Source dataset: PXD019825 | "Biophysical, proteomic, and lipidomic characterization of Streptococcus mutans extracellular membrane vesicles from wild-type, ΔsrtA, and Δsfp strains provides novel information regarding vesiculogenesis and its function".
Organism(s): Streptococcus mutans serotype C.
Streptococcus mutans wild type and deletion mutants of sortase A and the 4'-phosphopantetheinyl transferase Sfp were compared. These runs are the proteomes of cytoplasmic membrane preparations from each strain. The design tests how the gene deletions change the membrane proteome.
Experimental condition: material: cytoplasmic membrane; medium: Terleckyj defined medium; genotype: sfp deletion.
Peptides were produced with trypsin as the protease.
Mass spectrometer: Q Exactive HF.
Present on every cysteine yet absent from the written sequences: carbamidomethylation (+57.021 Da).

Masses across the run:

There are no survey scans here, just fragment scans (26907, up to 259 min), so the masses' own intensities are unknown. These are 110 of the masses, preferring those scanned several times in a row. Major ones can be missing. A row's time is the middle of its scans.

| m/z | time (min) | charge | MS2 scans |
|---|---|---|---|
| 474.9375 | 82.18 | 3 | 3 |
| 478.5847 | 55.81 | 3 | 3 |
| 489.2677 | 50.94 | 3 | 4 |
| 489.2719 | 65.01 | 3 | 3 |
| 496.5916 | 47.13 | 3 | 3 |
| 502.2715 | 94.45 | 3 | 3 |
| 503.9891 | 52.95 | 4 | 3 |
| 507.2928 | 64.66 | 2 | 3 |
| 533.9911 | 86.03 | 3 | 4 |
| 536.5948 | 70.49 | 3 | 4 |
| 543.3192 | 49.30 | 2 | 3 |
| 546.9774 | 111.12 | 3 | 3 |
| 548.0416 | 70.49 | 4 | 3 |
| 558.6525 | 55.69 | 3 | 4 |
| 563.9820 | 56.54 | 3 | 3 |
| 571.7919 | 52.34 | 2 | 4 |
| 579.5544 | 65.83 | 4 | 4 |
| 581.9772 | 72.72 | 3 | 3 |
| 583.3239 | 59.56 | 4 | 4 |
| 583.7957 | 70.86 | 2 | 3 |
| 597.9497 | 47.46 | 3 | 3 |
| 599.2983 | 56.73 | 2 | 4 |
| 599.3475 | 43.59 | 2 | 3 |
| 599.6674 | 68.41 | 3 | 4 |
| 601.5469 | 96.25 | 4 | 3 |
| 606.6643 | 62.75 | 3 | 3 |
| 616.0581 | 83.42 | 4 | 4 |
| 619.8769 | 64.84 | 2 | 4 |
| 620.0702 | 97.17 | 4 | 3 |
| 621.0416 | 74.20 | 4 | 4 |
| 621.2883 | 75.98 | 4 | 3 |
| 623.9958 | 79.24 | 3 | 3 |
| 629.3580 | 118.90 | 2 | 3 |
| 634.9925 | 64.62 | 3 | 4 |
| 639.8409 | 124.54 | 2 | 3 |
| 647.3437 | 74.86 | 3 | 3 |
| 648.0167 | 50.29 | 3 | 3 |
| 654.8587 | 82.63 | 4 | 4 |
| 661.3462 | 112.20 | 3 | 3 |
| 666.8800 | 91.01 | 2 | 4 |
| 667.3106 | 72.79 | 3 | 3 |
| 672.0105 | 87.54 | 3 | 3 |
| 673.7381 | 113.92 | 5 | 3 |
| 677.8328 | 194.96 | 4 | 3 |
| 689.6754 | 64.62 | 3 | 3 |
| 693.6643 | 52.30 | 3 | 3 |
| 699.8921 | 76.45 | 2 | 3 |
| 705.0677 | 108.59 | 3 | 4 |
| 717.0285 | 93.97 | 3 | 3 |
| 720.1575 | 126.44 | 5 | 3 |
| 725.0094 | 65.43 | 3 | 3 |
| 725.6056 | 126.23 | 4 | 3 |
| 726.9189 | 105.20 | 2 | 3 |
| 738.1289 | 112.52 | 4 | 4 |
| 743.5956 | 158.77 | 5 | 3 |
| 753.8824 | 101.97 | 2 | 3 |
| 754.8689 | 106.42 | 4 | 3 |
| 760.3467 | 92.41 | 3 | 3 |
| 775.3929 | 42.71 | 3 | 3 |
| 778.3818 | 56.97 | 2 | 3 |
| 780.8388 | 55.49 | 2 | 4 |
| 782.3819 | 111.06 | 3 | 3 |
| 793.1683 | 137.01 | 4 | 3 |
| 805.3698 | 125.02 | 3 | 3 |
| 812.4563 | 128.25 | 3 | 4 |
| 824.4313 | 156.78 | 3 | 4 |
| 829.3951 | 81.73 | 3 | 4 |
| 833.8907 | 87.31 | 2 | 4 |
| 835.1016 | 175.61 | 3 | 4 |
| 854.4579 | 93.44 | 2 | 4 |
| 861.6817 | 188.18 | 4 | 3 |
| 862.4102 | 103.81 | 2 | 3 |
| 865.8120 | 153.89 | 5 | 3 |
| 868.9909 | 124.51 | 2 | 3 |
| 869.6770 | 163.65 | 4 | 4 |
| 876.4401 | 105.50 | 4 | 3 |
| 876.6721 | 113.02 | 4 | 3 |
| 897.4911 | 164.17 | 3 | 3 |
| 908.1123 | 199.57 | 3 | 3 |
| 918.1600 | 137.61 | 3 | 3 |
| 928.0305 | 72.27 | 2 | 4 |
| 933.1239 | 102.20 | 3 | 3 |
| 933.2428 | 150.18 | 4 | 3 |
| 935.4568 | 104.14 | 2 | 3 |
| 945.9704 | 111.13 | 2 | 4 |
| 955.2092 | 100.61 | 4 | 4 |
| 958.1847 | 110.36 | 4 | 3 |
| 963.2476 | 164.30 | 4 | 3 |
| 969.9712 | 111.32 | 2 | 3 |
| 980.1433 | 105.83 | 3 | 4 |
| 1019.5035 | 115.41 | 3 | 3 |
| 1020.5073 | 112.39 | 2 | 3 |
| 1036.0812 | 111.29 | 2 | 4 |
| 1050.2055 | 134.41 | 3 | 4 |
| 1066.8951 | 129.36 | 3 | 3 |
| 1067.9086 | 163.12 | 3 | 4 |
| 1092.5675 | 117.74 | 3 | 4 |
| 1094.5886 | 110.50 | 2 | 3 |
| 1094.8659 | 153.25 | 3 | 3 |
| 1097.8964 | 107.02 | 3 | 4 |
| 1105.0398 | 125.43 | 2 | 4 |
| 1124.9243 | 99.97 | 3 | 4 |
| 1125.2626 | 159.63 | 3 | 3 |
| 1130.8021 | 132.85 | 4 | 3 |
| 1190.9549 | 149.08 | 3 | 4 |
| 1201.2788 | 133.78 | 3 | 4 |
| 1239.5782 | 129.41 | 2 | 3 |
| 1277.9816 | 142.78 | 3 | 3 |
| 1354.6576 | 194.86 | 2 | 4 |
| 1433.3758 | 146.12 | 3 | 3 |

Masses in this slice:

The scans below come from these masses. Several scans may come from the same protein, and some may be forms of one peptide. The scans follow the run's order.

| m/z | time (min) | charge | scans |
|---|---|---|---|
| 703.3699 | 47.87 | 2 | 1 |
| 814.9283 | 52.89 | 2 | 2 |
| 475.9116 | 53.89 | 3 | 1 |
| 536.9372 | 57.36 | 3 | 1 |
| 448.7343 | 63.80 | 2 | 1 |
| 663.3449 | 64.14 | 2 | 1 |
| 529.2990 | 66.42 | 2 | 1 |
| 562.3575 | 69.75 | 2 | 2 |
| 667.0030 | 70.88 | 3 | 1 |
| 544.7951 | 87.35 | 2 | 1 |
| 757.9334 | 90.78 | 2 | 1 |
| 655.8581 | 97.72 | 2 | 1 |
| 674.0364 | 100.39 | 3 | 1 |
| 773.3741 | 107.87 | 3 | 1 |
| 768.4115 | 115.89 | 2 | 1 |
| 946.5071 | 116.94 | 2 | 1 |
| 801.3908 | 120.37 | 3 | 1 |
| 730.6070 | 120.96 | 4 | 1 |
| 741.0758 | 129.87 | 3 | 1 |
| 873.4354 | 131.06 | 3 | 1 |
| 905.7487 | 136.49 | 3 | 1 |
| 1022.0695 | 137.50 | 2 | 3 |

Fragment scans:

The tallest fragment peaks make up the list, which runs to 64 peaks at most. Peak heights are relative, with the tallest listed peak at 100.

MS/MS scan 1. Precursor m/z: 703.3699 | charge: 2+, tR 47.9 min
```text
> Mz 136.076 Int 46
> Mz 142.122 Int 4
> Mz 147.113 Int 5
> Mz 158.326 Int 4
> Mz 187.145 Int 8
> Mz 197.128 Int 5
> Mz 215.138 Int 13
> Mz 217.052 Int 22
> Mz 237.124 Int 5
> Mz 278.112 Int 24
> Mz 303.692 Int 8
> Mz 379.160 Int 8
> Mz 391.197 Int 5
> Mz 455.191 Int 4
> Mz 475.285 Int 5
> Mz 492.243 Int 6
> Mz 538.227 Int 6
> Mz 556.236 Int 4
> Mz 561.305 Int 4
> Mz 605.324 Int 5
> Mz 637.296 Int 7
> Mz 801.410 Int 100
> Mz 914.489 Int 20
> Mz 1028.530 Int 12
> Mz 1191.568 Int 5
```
Suggested sequence: LTYNLPNDQTVK
Confidence in the match: 0.99
From: CHAP domain-containing protein (IGS65_003310, A0AAX1K431)
Fragment matches: 136.076 is imm(Y); 147.113 is y1+; 187.145 is a2+; 197.128 is b2-H2O+; 215.138 is b2+; 278.112 is internal YN; 379.160 is internal TYN; 391.197 is internal YNL; 475.285 is y4+; 492.243 is b4+; 556.236 is internal PNDQT; 605.324 is b5+; 801.410 is y7+; 914.489 is y8+; 1028.530 is y9+

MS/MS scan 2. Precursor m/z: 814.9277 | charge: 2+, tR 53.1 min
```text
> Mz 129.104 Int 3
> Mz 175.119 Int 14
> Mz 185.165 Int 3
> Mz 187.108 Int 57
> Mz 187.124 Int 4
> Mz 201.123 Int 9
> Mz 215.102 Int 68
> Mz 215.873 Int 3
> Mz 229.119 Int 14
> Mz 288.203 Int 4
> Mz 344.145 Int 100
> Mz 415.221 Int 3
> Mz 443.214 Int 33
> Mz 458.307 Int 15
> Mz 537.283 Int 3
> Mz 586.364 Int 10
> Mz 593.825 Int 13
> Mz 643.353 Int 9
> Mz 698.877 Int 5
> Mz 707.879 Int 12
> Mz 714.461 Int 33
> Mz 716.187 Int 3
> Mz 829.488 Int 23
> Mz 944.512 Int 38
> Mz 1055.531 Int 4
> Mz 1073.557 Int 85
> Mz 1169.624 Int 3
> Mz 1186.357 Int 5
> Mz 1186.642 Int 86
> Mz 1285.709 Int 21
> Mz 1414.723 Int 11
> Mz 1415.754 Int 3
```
Suggested sequence: DVEVIEDDKQGIIR
Confidence in the match: 0.99
From: Small ribosomal subunit protein uS8 (rpsH, Q8DS27)
Fragment matches: 175.119 is y1+; 187.108 is a2+; 201.123 is internal VE-CO; 215.102 is b2+; 229.119 is internal VE; 288.203 is y2+; 344.145 is b3+; 415.221 is a4+; 443.214 is b4+; 458.307 is y4+; 537.283 is y9++; 586.364 is y5+; 593.825 is y10++; 643.353 is y11++; 698.877 is y12-H2O++; 707.879 is y12++; 714.461 is y6+; 829.488 is y7+; 944.512 is y8+; 1073.557 is y9+; 1169.624 is y10-NH3+; 1186.642 is y10+; 1285.709 is y11+

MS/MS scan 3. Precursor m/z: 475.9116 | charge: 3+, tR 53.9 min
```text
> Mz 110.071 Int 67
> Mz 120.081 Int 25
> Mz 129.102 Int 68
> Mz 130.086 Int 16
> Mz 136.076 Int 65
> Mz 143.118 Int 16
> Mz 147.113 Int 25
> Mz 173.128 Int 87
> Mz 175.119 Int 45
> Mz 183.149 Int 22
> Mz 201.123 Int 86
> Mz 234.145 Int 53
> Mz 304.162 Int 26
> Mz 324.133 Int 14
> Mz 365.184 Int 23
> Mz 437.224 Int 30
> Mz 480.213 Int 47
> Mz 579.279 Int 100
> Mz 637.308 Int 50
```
Suggested sequence: LWHEAPIVDMSK
Confidence in the match: 0.99
From: Ribosomal silencing factor RsfS (rsfS, A0AAX1K2G7)
Fragment matches: 110.071 is imm(H); 129.102 is y1-H2O+; 130.086 is y1-NH3+; 147.113 is y1+; 234.145 is y2+; 365.184 is y3+; 437.224 is b3+; 480.213 is y4+; 579.279 is y5+; 637.308 is b5+

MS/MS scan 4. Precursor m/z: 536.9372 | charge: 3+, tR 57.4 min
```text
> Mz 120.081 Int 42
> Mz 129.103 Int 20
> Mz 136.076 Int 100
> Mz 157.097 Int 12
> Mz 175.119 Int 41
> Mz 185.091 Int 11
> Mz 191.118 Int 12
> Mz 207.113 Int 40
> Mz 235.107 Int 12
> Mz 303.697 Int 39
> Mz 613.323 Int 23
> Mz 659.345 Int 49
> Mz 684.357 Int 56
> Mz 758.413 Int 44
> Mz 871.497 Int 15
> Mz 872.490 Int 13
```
Suggested sequence: AYFASSANIALMHGR
Confidence in the match: 0.90
From: ATP-dependent DNA helicase RecG (recG, Q8DSF5)
Fragment matches: 120.081 is imm(F); 136.076 is imm(Y); 175.119 is y1+; 207.113 is a2+; 235.107 is b2+; 613.323 is y5+; 684.357 is y6+

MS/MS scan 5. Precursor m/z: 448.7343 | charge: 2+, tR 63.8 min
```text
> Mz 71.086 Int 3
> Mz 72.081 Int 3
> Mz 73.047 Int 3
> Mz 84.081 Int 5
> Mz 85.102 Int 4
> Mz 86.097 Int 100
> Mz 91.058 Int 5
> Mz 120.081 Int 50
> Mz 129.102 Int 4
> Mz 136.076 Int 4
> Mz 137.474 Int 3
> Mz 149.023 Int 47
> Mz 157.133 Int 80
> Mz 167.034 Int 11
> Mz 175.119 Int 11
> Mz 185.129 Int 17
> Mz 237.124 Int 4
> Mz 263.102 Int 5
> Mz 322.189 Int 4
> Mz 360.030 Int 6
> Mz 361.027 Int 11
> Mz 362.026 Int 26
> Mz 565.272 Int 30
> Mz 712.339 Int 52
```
Suggested sequence: ALFDQFR
Confidence in the match: 0.98
From: NADPH-dependent glutamate synthase (Small subunit) (gltB, Q8CWY8)
Fragment matches: 86.097 is imm(L/I); 120.081 is imm(F); 157.133 is a2+; 175.119 is y1+; 185.129 is b2+; 263.102 is internal FD; 322.189 is y2+; 565.272 is y4+; 712.339 is y5+

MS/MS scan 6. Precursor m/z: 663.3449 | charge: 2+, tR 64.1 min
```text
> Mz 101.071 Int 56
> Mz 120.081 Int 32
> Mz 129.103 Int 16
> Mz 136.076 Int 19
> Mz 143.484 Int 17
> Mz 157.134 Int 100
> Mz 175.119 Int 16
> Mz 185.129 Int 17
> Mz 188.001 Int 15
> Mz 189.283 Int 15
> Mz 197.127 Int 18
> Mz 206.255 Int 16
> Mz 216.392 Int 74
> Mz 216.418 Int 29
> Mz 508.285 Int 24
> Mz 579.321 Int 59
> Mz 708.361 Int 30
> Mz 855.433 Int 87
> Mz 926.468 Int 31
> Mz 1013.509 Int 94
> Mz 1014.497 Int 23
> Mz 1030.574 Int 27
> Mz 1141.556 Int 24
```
Suggested sequence: AIQSAFEAGYLR
Confidence in the match: 0.99
From: ATP-dependent DNA helicase RecG (recG, Q8DSF5)
Fragment matches: 101.071 is imm(Q); 120.081 is imm(F); 136.076 is imm(Y); 157.134 is a2+; 175.119 is y1+; 185.129 is b2+; 508.285 is y4+; 579.321 is y5+; 708.361 is y6+; 855.433 is y7+; 926.468 is y8+; 1013.509 is y9+; 1141.556 is y10+

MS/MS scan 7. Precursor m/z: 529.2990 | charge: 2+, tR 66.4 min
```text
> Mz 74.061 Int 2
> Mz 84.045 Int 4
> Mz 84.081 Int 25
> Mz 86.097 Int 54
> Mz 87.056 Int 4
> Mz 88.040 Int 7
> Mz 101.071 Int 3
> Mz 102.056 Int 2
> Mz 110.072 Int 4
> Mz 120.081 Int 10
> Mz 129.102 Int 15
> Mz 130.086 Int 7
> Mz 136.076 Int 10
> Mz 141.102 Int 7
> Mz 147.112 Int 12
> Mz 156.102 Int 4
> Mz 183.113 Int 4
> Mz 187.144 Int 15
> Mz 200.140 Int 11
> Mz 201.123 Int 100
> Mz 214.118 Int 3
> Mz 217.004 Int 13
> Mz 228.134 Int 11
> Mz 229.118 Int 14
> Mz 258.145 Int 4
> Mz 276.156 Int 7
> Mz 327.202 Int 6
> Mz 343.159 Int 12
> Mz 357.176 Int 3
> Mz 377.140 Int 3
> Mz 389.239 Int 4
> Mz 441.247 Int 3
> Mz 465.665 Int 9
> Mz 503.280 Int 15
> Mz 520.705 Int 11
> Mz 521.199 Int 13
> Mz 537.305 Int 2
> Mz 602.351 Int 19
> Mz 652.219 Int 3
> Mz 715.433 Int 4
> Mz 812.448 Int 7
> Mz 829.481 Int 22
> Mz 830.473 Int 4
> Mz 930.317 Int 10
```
Suggested sequence: DINLVNLEK
Confidence in the match: 0.99
From: Pantothenate kinase (coaA, Q8DU31)
Fragment matches: 84.045 is imm(E-H2O); 84.081 is imm(K-NH3); 86.097 is imm(L/I); 87.056 is imm(N); 88.040 is a1+; 102.056 is imm(E); 129.102 is y1-H2O+; 130.086 is y1-NH3+; 147.112 is y1+; 200.140 is internal IN-CO; 201.123 is a2+; 214.118 is internal VN; 228.134 is internal IN; 229.118 is b2+; 258.145 is y2-H2O+; 276.156 is y2+; 327.202 is internal NLV; 343.159 is b3+; 357.176 is internal NLE; 389.239 is y3+; 441.247 is internal NLVN; 503.280 is y4+; 537.305 is b5-H2O+; 602.351 is y5+; 715.433 is y6+; 812.448 is y7-NH3+; 829.481 is y7+

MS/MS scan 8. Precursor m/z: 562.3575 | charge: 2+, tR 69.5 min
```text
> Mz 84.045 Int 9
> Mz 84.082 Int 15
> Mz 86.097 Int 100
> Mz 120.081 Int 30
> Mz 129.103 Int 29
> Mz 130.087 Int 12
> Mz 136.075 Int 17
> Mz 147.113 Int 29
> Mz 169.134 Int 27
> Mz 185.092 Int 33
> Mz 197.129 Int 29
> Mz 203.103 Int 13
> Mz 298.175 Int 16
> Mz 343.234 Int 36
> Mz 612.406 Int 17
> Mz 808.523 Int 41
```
Suggested sequence: TTLPVIGVPVK
Confidence in the match: 0.99
From: N5-carboxyaminoimidazole ribonucleotide mutase (purE, A0AAX1K792)
Fragment matches: 84.082 is imm(K-NH3); 86.097 is imm(L/I); 129.103 is y1-H2O+; 130.087 is y1-NH3+; 147.113 is y1+; 169.134 is internal PV-CO; 185.092 is b2-H2O+; 197.129 is internal PV; 203.103 is b2+; 298.175 is b3-H2O+; 343.234 is y3+; 612.406 is y6+; 808.523 is y8+

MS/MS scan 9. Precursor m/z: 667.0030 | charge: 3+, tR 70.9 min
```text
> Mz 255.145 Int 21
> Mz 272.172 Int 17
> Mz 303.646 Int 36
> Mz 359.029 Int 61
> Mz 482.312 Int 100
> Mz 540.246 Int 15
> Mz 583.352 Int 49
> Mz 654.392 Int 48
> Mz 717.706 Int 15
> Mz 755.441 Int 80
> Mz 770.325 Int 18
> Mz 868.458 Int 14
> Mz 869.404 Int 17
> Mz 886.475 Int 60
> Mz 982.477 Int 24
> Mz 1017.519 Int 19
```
Suggested sequence: EKGENPDVLMMTATPIPR
Confidence in the match: 0.99
From: ATP-dependent DNA helicase RecG (recG, Q8DSF5)
Fragment matches: 255.145 is y2-NH3+; 272.172 is y2+; 482.312 is y4+; 540.246 is b5-H2O+; 583.352 is y5+; 654.392 is y6+; 755.441 is y7+; 770.325 is b7+; 868.458 is y8-H2O+; 869.404 is b8+; 886.475 is y8+; 982.477 is b9+; 1017.519 is y9+

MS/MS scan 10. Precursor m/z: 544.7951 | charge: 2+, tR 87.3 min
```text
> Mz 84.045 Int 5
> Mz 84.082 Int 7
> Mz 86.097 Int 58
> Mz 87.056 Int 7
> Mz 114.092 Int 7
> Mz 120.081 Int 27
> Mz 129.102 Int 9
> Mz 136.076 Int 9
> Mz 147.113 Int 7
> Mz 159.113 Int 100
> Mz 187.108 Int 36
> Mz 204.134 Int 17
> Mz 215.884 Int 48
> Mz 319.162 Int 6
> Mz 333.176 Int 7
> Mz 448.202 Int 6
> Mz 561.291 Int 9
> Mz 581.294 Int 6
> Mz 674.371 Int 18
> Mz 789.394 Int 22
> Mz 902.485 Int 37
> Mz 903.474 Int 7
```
Suggested sequence: SVLDLLDGEK
Confidence in the match: 0.99
From: ATP-dependent DNA helicase RecG (recG, Q8DSF5)
Fragment matches: 84.045 is imm(E-H2O); 84.082 is imm(K-NH3); 86.097 is imm(L/I); 129.102 is y1-H2O+; 147.113 is y1+; 159.113 is a2+; 187.108 is b2+; 333.176 is y3+; 448.202 is y4+; 561.291 is y5+; 674.371 is y6+; 789.394 is y7+; 902.485 is y8+

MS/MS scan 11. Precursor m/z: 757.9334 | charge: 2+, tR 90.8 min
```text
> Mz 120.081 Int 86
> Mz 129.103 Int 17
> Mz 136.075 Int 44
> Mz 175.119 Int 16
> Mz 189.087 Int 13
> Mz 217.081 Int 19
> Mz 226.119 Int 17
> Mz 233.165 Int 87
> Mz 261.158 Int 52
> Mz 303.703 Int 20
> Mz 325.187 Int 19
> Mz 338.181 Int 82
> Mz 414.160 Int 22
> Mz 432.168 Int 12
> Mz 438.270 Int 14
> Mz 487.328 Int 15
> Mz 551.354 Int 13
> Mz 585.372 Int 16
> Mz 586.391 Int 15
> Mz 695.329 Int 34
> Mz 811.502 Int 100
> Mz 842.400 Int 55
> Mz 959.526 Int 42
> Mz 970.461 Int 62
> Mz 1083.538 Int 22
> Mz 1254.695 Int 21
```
Suggested sequence: FLSENLPQVLLNK
Confidence in the match: 0.90
From: ATP-dependent DNA helicase RecG (recG, Q8DSF5)
Fragment matches: 120.081 is imm(F); 129.103 is y1-H2O+; 226.119 is internal PQ; 233.165 is a2+; 261.158 is b2+; 325.187 is internal NLP; 438.270 is internal LPQV; 487.328 is y4+; 551.354 is internal PQVLL; 586.391 is y5+; 811.502 is y7+; 1254.695 is b11+
Probably mixed in: DTNTLQFIEDYR, charge 2, m/z 757.86; its peaks: 175.119 is y1+; 217.081 is b2+; 338.181 is y2+; 432.168 is b4+; 695.329 is y5+; 842.400 is y6+; 970.461 is y7+; 1083.538 is y8+

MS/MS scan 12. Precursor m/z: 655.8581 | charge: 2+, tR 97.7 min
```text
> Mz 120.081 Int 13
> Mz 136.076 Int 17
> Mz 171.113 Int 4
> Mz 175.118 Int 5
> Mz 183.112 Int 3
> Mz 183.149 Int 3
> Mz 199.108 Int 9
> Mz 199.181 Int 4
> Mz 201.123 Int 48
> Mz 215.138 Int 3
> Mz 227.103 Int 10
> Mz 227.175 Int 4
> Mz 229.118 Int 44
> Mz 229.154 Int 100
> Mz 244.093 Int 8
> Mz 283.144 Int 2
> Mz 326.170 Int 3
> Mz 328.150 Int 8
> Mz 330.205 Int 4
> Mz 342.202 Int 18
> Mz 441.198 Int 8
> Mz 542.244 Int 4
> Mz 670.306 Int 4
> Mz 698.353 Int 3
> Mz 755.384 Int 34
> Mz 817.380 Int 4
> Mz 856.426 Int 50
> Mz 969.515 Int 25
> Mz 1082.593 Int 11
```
Suggested sequence: DILLTGFYNVR
Confidence in the match: 0.99
From: CHAP domain-containing protein (IGS65_003310, A0AAX1K431)
Fragment matches: 120.081 is imm(F); 136.076 is imm(Y); 175.118 is y1+; 199.181 is internal IL-CO; 201.123 is a2+; 215.138 is internal LT; 227.175 is internal IL; 229.118 is b2+; 342.202 is b3+; 698.353 is y5+; 755.384 is y6+; 856.426 is y7+; 969.515 is y8+; 1082.593 is y9+

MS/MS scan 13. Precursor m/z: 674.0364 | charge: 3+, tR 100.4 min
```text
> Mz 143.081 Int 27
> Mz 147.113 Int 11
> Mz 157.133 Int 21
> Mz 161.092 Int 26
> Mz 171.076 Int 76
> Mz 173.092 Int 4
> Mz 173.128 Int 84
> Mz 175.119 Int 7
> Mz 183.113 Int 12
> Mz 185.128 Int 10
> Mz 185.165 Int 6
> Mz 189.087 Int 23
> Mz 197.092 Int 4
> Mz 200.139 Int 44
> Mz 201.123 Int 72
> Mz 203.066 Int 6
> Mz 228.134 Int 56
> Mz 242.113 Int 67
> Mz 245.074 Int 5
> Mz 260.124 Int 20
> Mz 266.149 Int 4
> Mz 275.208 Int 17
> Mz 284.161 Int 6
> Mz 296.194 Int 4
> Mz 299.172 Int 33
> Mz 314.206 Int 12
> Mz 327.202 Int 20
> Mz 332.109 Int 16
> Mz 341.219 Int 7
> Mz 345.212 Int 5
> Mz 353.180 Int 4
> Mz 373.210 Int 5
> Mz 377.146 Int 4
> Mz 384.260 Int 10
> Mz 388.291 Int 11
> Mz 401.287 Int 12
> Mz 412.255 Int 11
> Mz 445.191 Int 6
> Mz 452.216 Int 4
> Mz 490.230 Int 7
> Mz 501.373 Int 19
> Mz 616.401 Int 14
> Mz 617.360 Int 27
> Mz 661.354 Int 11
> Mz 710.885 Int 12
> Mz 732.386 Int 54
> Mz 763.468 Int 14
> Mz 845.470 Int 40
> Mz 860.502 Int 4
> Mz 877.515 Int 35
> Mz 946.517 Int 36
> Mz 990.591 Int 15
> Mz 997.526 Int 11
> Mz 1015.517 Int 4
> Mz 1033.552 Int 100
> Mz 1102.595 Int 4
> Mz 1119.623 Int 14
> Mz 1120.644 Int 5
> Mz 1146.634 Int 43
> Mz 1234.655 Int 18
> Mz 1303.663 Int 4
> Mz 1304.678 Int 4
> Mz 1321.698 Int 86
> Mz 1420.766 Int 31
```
Suggested sequence: STAINLVSDEINFDILKK
Confidence in the match: 0.99
From: YpmS family protein (IGS65_005025, A0AAX1K0F2)
Fragment matches: 147.113 is y1+; 161.092 is a2+; 171.076 is b2-H2O+; 189.087 is b2+; 242.113 is b3-H2O+; 260.124 is b3+; 275.208 is y2+; 299.172 is internal AIN; 327.202 is internal NLV; 332.109 is internal SDE; 341.219 is internal INL; 345.212 is a4+; 373.210 is b4+; 377.146 is internal NFD; 388.291 is y3+; 412.255 is internal AINL; 445.191 is internal SDEI; 490.230 is internal INFD; 501.373 is y4+; 616.401 is y5+; 661.354 is y11++; 710.885 is y12++; 763.468 is y6+; 877.515 is y7+; 990.591 is y8+; 1234.655 is y10+; 1304.678 is y11-NH3+; 1321.698 is y11+; 1420.766 is y12+
Probably mixed in: SIISTIDTDLLR, charge 2, m/z 673.88; its peaks: 175.119 is y1+; 201.123 is b2+; 314.206 is b3+; 401.287 is y3+; 617.360 is y5+; 732.386 is y6+; 845.470 is y7+; 946.517 is y8+; 1033.552 is y9+; 1146.634 is y10+

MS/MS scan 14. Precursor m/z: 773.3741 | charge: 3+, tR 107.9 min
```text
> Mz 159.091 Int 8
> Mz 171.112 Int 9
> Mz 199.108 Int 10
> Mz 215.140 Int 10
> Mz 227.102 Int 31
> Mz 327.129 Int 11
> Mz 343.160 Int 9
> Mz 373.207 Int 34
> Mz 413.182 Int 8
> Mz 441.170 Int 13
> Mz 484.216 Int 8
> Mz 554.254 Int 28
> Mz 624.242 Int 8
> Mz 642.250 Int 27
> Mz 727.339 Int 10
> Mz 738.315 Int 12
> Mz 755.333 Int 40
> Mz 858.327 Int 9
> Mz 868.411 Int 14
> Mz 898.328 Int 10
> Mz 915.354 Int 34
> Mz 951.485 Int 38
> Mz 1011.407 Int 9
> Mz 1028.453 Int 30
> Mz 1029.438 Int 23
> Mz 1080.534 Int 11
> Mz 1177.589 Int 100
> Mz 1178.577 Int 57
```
Suggested sequence: AVSGCPNDNLIPEWNDLIYK
Confidence in the match: 0.90
From: NADPH-dependent glutamate synthase (Small subunit) (gltB, Q8CWY8)
Fragment matches: 159.091 is imm(W); 171.112 is b2+; 199.108 is internal PE-CO; 227.102 is internal PE; 327.129 is internal PND; 343.160 is internal DNL; 413.182 is internal PEW; 441.170 is internal PNDN; 554.254 is internal PNDNL; 642.250 is internal PEWND; 755.333 is internal PEWNDL; 898.328 is b9-NH3+; 915.354 is b9+; 951.485 is y7+; 1011.407 is b10-NH3+; 1028.453 is b10+; 1080.534 is y8+; 1177.589 is y9+

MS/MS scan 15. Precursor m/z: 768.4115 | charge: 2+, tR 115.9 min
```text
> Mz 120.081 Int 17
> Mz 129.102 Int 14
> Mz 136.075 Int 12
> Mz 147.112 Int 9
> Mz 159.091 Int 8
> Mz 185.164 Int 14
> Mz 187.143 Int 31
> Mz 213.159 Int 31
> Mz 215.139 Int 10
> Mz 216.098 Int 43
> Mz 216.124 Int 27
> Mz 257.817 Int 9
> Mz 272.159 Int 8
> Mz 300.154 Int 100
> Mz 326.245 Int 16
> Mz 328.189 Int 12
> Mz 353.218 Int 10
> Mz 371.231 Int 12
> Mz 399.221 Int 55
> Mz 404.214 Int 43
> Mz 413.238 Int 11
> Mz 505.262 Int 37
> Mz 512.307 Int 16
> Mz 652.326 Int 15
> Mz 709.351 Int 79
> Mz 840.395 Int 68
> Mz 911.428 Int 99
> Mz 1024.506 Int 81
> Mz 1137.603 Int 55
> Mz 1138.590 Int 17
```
Suggested sequence: ADLVLLAMGFTGAEK
Confidence in the match: 0.99
From: NADPH-dependent glutamate synthase (Small subunit) (gltB, Q8CWY8)
Fragment matches: 120.081 is imm(F); 129.102 is y1-H2O+; 147.112 is y1+; 185.164 is internal LV-CO; 213.159 is internal LV; 272.159 is a3+; 300.154 is b3+; 326.245 is internal LVL; 328.189 is internal DLV; 371.231 is a4+; 399.221 is b4+; 404.214 is y4+; 505.262 is y5+; 512.307 is b5+; 652.326 is y6+; 709.351 is y7+; 840.395 is y8+; 911.428 is y9+; 1024.506 is y10+; 1137.603 is y11+

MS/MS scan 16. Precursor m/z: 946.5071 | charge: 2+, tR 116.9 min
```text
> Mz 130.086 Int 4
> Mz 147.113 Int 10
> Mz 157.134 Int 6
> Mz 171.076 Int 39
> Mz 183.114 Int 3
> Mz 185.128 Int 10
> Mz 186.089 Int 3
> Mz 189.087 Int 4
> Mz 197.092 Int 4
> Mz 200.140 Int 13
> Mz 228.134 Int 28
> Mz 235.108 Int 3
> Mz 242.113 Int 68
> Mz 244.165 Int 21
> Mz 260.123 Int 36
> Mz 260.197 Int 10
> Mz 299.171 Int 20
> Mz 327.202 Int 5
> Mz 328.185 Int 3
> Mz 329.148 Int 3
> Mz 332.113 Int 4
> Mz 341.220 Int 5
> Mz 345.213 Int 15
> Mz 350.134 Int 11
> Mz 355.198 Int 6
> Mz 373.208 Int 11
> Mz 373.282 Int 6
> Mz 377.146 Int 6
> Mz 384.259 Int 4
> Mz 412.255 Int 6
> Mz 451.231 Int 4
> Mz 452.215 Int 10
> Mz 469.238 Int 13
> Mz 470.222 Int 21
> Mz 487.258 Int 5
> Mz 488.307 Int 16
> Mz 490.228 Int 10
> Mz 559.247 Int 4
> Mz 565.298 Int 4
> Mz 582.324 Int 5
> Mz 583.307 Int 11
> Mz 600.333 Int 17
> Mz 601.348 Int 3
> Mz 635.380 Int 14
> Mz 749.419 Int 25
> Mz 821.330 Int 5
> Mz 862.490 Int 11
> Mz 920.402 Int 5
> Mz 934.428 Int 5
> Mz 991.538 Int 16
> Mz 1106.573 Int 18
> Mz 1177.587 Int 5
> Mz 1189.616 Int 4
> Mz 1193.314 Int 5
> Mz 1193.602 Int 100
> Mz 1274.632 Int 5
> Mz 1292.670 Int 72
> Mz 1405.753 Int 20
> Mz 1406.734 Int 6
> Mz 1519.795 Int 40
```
Relative to scan 13, the neutral mass is about 128.09 Da lighter. The peaks in common include that scan's b2+, b3+, b4+ and y1+. Moved by the same mass: that scan's y3+ to 260.197 (y2+ here), y4+ to 373.282 (y3+ here), y5+ to 488.307 (y4+ here), y6+ to 635.380 (y5+ here), y7+ to 749.419 (y6+ here).
Suggested sequence: STAINLVSDEINFDILK
Confidence in the match: 0.99
From: YpmS family protein (IGS65_005025, A0AAX1K0F2)
Fragment matches: 130.086 is y1-NH3+; 147.113 is y1+; 157.134 is internal AI-CO; 171.076 is b2-H2O+; 185.128 is internal AI; 189.087 is b2+; 200.140 is internal IN-CO; 228.134 is internal IN; 242.113 is b3-H2O+; 260.123 is b3+; 260.197 is y2+; 299.171 is internal AIN; 327.202 is internal NLV; 341.220 is internal INL; 345.213 is a4+; 355.198 is b4-H2O+; 373.208 is b4+; 373.282 is y3+; 377.146 is internal NFD; 412.255 is internal AINL; 469.238 is b5-H2O+; 470.222 is b5-NH3+; 488.307 is y4+; 490.228 is internal INFD; 582.324 is b6-H2O+; 583.307 is b6-NH3+; 600.333 is b6+; 635.380 is y5+; 749.419 is y6+; 991.538 is y8+; 1106.573 is y9+; 1193.602 is y10+; 1292.670 is y11+; 1405.753 is y12+; 1519.795 is y13+

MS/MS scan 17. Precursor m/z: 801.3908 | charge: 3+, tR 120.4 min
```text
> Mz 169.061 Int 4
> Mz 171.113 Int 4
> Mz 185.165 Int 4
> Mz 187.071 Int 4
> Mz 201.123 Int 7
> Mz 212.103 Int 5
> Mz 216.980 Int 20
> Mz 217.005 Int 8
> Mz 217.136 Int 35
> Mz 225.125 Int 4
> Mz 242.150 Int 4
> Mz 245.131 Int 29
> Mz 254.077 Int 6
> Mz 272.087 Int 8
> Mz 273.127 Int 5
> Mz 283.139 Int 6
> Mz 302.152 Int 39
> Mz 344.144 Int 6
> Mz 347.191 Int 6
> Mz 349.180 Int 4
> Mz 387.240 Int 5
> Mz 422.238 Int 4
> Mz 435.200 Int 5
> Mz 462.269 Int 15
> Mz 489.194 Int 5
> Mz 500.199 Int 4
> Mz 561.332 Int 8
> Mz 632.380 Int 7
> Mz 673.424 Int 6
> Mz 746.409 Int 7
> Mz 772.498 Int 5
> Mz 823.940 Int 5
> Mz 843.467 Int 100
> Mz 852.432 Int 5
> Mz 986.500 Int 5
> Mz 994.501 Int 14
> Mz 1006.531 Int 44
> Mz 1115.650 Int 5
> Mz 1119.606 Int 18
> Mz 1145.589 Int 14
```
Suggested sequence: DSSVELMTTDGFLYPNAVLSSR
Confidence in the match: 0.90
From: Pantothenate kinase (coaA, Q8DU31)
Fragment matches: 171.113 is internal AV; 201.123 is internal LS; 212.103 is internal PN; 217.136 is internal LM-CO; 245.131 is internal LM; 272.087 is b3-H2O+; 283.139 is internal PNA; 349.180 is y3+; 422.238 is y8++; 462.269 is y4+; 500.199 is b5-H2O+; 561.332 is y5+; 632.380 is y6+; 746.409 is y7+; 843.467 is y8+; 1006.531 is y9+; 1119.606 is y10+

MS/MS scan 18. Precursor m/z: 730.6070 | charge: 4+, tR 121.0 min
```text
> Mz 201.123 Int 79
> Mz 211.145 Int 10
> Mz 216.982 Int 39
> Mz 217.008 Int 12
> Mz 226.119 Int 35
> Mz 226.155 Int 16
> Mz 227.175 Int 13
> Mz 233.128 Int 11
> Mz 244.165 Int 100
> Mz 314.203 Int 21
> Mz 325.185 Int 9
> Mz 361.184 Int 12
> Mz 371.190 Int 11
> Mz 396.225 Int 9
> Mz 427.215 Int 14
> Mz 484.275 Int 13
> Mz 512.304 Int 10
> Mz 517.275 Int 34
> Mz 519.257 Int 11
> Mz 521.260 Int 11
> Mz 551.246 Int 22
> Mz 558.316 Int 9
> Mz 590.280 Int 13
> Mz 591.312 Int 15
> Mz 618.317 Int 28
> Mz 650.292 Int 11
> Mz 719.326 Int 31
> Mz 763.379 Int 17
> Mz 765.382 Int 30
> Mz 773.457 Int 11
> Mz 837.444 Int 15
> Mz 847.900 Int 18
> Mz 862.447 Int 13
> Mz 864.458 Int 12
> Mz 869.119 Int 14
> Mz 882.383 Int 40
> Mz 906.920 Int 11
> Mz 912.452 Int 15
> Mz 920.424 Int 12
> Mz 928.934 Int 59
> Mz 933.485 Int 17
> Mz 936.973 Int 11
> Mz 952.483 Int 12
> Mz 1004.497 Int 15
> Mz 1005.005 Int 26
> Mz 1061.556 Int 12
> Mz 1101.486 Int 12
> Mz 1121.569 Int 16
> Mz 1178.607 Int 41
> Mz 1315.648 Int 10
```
Suggested sequence: unknown

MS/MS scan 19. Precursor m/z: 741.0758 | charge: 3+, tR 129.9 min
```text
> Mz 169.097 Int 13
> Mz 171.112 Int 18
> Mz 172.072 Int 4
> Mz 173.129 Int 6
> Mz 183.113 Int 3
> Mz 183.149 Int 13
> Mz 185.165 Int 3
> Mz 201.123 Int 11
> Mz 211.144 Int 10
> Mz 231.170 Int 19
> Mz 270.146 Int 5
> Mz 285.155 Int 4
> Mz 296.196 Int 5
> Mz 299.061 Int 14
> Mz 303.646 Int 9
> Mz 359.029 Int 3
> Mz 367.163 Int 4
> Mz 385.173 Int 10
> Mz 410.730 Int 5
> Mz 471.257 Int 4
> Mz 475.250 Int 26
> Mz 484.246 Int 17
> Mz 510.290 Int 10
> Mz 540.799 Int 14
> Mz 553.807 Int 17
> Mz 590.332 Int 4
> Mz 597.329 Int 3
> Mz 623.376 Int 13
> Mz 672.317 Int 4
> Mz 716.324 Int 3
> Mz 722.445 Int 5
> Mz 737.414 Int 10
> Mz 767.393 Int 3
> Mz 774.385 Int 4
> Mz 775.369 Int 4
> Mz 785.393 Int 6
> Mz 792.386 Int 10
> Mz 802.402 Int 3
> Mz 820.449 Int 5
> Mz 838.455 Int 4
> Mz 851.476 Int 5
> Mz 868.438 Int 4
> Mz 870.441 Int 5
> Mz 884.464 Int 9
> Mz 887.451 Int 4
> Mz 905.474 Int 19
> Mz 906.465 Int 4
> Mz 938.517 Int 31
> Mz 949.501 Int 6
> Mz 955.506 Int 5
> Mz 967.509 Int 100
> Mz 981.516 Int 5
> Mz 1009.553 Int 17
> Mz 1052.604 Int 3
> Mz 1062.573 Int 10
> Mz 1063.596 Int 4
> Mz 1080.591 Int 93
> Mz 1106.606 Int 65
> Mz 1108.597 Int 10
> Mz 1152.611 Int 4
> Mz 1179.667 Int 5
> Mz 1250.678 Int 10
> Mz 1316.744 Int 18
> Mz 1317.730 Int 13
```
Suggested sequence: VTSFSVGNLPLPASEVLSYIK
Confidence in the match: 0.99
From: YpmS family protein (IGS65_005025, A0AAX1K0F2)
Fragment matches: 173.129 is a2+; 183.113 is b2-H2O+; 201.123 is b2+; 270.146 is b3-H2O+; 285.155 is internal GNL; 385.173 is internal PASE; 510.290 is y4+; 553.807 is y10++; 623.376 is y5+; 722.445 is y6+; 792.386 is b8+; 905.474 is b9+; 938.517 is y8+; 1009.553 is y9+; 1106.606 is y10+; 1316.744 is y12+

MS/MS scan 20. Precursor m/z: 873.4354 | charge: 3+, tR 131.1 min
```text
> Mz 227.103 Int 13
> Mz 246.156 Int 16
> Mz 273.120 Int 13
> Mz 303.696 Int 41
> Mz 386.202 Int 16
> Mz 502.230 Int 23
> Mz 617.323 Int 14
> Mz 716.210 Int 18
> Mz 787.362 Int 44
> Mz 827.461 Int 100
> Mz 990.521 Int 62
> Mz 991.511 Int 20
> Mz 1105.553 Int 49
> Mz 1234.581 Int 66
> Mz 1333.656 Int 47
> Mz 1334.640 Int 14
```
Suggested sequence: QSGIPEFQVADIVEDYPILEEAR
Confidence in the match: 0.90
From: ATP-dependent DNA helicase RecG (recG, Q8DSF5)
Fragment matches: 227.103 is internal PE; 246.156 is y2+; 273.120 is b3+; 386.202 is b4+; 502.230 is internal PEFQ; 617.323 is y5+; 827.461 is y7+; 990.521 is y8+; 1105.553 is y9+; 1234.581 is y10+; 1333.656 is y11+

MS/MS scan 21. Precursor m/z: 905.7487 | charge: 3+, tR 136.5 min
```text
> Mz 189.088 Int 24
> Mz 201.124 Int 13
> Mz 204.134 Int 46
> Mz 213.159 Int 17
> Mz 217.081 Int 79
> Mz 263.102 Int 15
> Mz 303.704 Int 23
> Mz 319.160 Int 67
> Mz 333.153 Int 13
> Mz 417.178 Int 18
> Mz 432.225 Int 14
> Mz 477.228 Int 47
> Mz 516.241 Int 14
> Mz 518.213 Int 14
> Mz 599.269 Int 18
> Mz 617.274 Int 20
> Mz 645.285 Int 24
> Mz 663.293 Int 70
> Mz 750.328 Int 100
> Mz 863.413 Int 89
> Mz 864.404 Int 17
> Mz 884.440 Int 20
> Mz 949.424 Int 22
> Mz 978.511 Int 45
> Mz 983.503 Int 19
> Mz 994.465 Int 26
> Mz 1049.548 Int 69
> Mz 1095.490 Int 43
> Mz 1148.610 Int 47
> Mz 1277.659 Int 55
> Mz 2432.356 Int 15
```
Suggested sequence: unassigned

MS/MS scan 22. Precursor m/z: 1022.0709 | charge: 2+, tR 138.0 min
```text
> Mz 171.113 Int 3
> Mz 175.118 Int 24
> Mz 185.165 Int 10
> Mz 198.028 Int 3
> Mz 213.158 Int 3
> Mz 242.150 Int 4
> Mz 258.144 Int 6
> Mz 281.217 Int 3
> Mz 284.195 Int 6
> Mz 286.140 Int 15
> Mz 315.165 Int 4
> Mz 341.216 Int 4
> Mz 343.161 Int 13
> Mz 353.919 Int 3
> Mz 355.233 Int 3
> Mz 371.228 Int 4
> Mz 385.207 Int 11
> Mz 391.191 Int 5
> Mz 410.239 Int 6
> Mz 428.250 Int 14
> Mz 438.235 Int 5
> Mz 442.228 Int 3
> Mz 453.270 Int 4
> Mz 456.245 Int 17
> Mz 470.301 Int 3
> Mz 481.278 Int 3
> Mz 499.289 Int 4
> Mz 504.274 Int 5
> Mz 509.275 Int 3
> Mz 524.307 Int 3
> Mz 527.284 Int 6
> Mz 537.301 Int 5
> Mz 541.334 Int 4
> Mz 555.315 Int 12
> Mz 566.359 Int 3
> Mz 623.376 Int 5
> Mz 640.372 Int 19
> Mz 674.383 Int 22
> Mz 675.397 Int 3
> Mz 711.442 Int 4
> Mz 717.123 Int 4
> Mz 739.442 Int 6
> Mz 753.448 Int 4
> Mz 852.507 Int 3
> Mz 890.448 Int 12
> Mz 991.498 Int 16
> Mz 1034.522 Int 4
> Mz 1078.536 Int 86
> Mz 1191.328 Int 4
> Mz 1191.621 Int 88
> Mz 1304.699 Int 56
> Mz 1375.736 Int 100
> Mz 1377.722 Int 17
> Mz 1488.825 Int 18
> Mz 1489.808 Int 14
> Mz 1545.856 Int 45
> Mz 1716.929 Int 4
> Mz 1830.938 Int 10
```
Suggested sequence: VLN(deam)GLGIAIISTSEGLLTDR
Confidence in the match: 0.90
From: Small ribosomal subunit protein uS8 (rpsH, Q8DS27)
Fragment matches: 171.113 is internal GL; 175.118 is y1+; 185.165 is a2+; 213.158 is b2+; 242.150 is internal GIA; 284.195 is internal LGI; 286.140 is internal LN(deam)G; 341.216 is internal GLGI; 343.161 is internal N(deam)GLG; 355.233 is internal LGIA; 385.207 is b4+; 391.191 is y3+; 504.274 is y4+; 537.301 is b6-H2O+; 555.315 is b6+; 674.383 is y6+; 711.442 is a8+; 739.442 is b8+; 852.507 is b9+; 890.448 is y8+; 991.498 is y9+; 1078.536 is y10+; 1191.621 is y11+; 1304.699 is y12+; 1375.736 is y13+; 1488.825 is y14+; 1545.856 is y15+

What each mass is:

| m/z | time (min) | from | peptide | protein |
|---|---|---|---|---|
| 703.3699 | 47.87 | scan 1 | LTYNLPNDQTVK | CHAP domain-containing protein (A0AAX1K431) |
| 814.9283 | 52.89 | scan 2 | DVEVIEDDKQGIIR | rpsH |
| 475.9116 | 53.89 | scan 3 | LWHEAPIVDMSK | rsfS |
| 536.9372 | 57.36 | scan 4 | AYFASSANIALMHGR | recG |
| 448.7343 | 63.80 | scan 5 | ALFDQFR | gltB |
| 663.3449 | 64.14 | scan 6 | AIQSAFEAGYLR | recG |
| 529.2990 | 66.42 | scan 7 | DINLVNLEK | coaA |
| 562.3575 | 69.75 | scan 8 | TTLPVIGVPVK | purE |
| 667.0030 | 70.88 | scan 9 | EKGENPDVLMMTATPIPR | recG |
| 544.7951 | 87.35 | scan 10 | SVLDLLDGEK | recG |
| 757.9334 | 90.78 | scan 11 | FLSENLPQVLLNK | recG |
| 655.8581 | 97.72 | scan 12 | DILLTGFYNVR | CHAP domain-containing protein (A0AAX1K431) |
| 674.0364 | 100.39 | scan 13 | STAINLVSDEINFDILKK | YpmS family protein (A0AAX1K0F2) |
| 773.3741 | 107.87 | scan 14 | AVSGCPNDNLIPEWNDLIYK | gltB |
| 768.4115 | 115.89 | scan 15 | ADLVLLAMGFTGAEK | gltB |
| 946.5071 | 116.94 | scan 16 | STAINLVSDEINFDILK | YpmS family protein (A0AAX1K0F2) |
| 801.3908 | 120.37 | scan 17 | DSSVELMTTDGFLYPNAVLSSR | coaA |
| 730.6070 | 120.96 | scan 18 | unassigned | - |
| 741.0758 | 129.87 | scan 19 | VTSFSVGNLPLPASEVLSYIK | YpmS family protein (A0AAX1K0F2) |
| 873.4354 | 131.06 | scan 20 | QSGIPEFQVADIVEDYPILEEAR | recG |
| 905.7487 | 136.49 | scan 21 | unassigned | - |
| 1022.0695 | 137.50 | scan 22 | VLN(deam)GLGIAIISTSEGLLTDR | rpsH |

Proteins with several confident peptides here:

- Scans 1 and 12: 2 peptides of CHAP domain-containing protein (IGS65_003310, A0AAX1K431). These scans cover residues 22-32 and 41-52 of its 166 residues.
- Scans 2 and 22: 2 peptides of Small ribosomal subunit protein uS8 (rpsH, Q8DS27). These scans cover residues 48-61 and 97-116 of its 132 residues.
- Scans 4, 6, 9, 10, 11 and 20: 6 peptides of ATP-dependent DNA helicase RecG (recG, Q8DSF5). These scans cover residues 47-56, 154-178, 394-411, 490-504 and 617-639 of its 671 residues.
- Scans 5, 14 and 15: 3 peptides of NADPH-dependent glutamate synthase (Small subunit) (gltB, Q8CWY8). These scans cover residues 65-84 and 405-426 of its 478 residues.
- Scans 7 and 17: 2 peptides of Pantothenate kinase (coaA, Q8DU31). These scans cover residues 114-135 and 270-278 of its 306 residues.
- Scans 13, 16 and 19: 3 peptides of YpmS family protein (IGS65_005025, A0AAX1K0F2). These scans cover residues 125-145 and 180-197 of its 199 residues.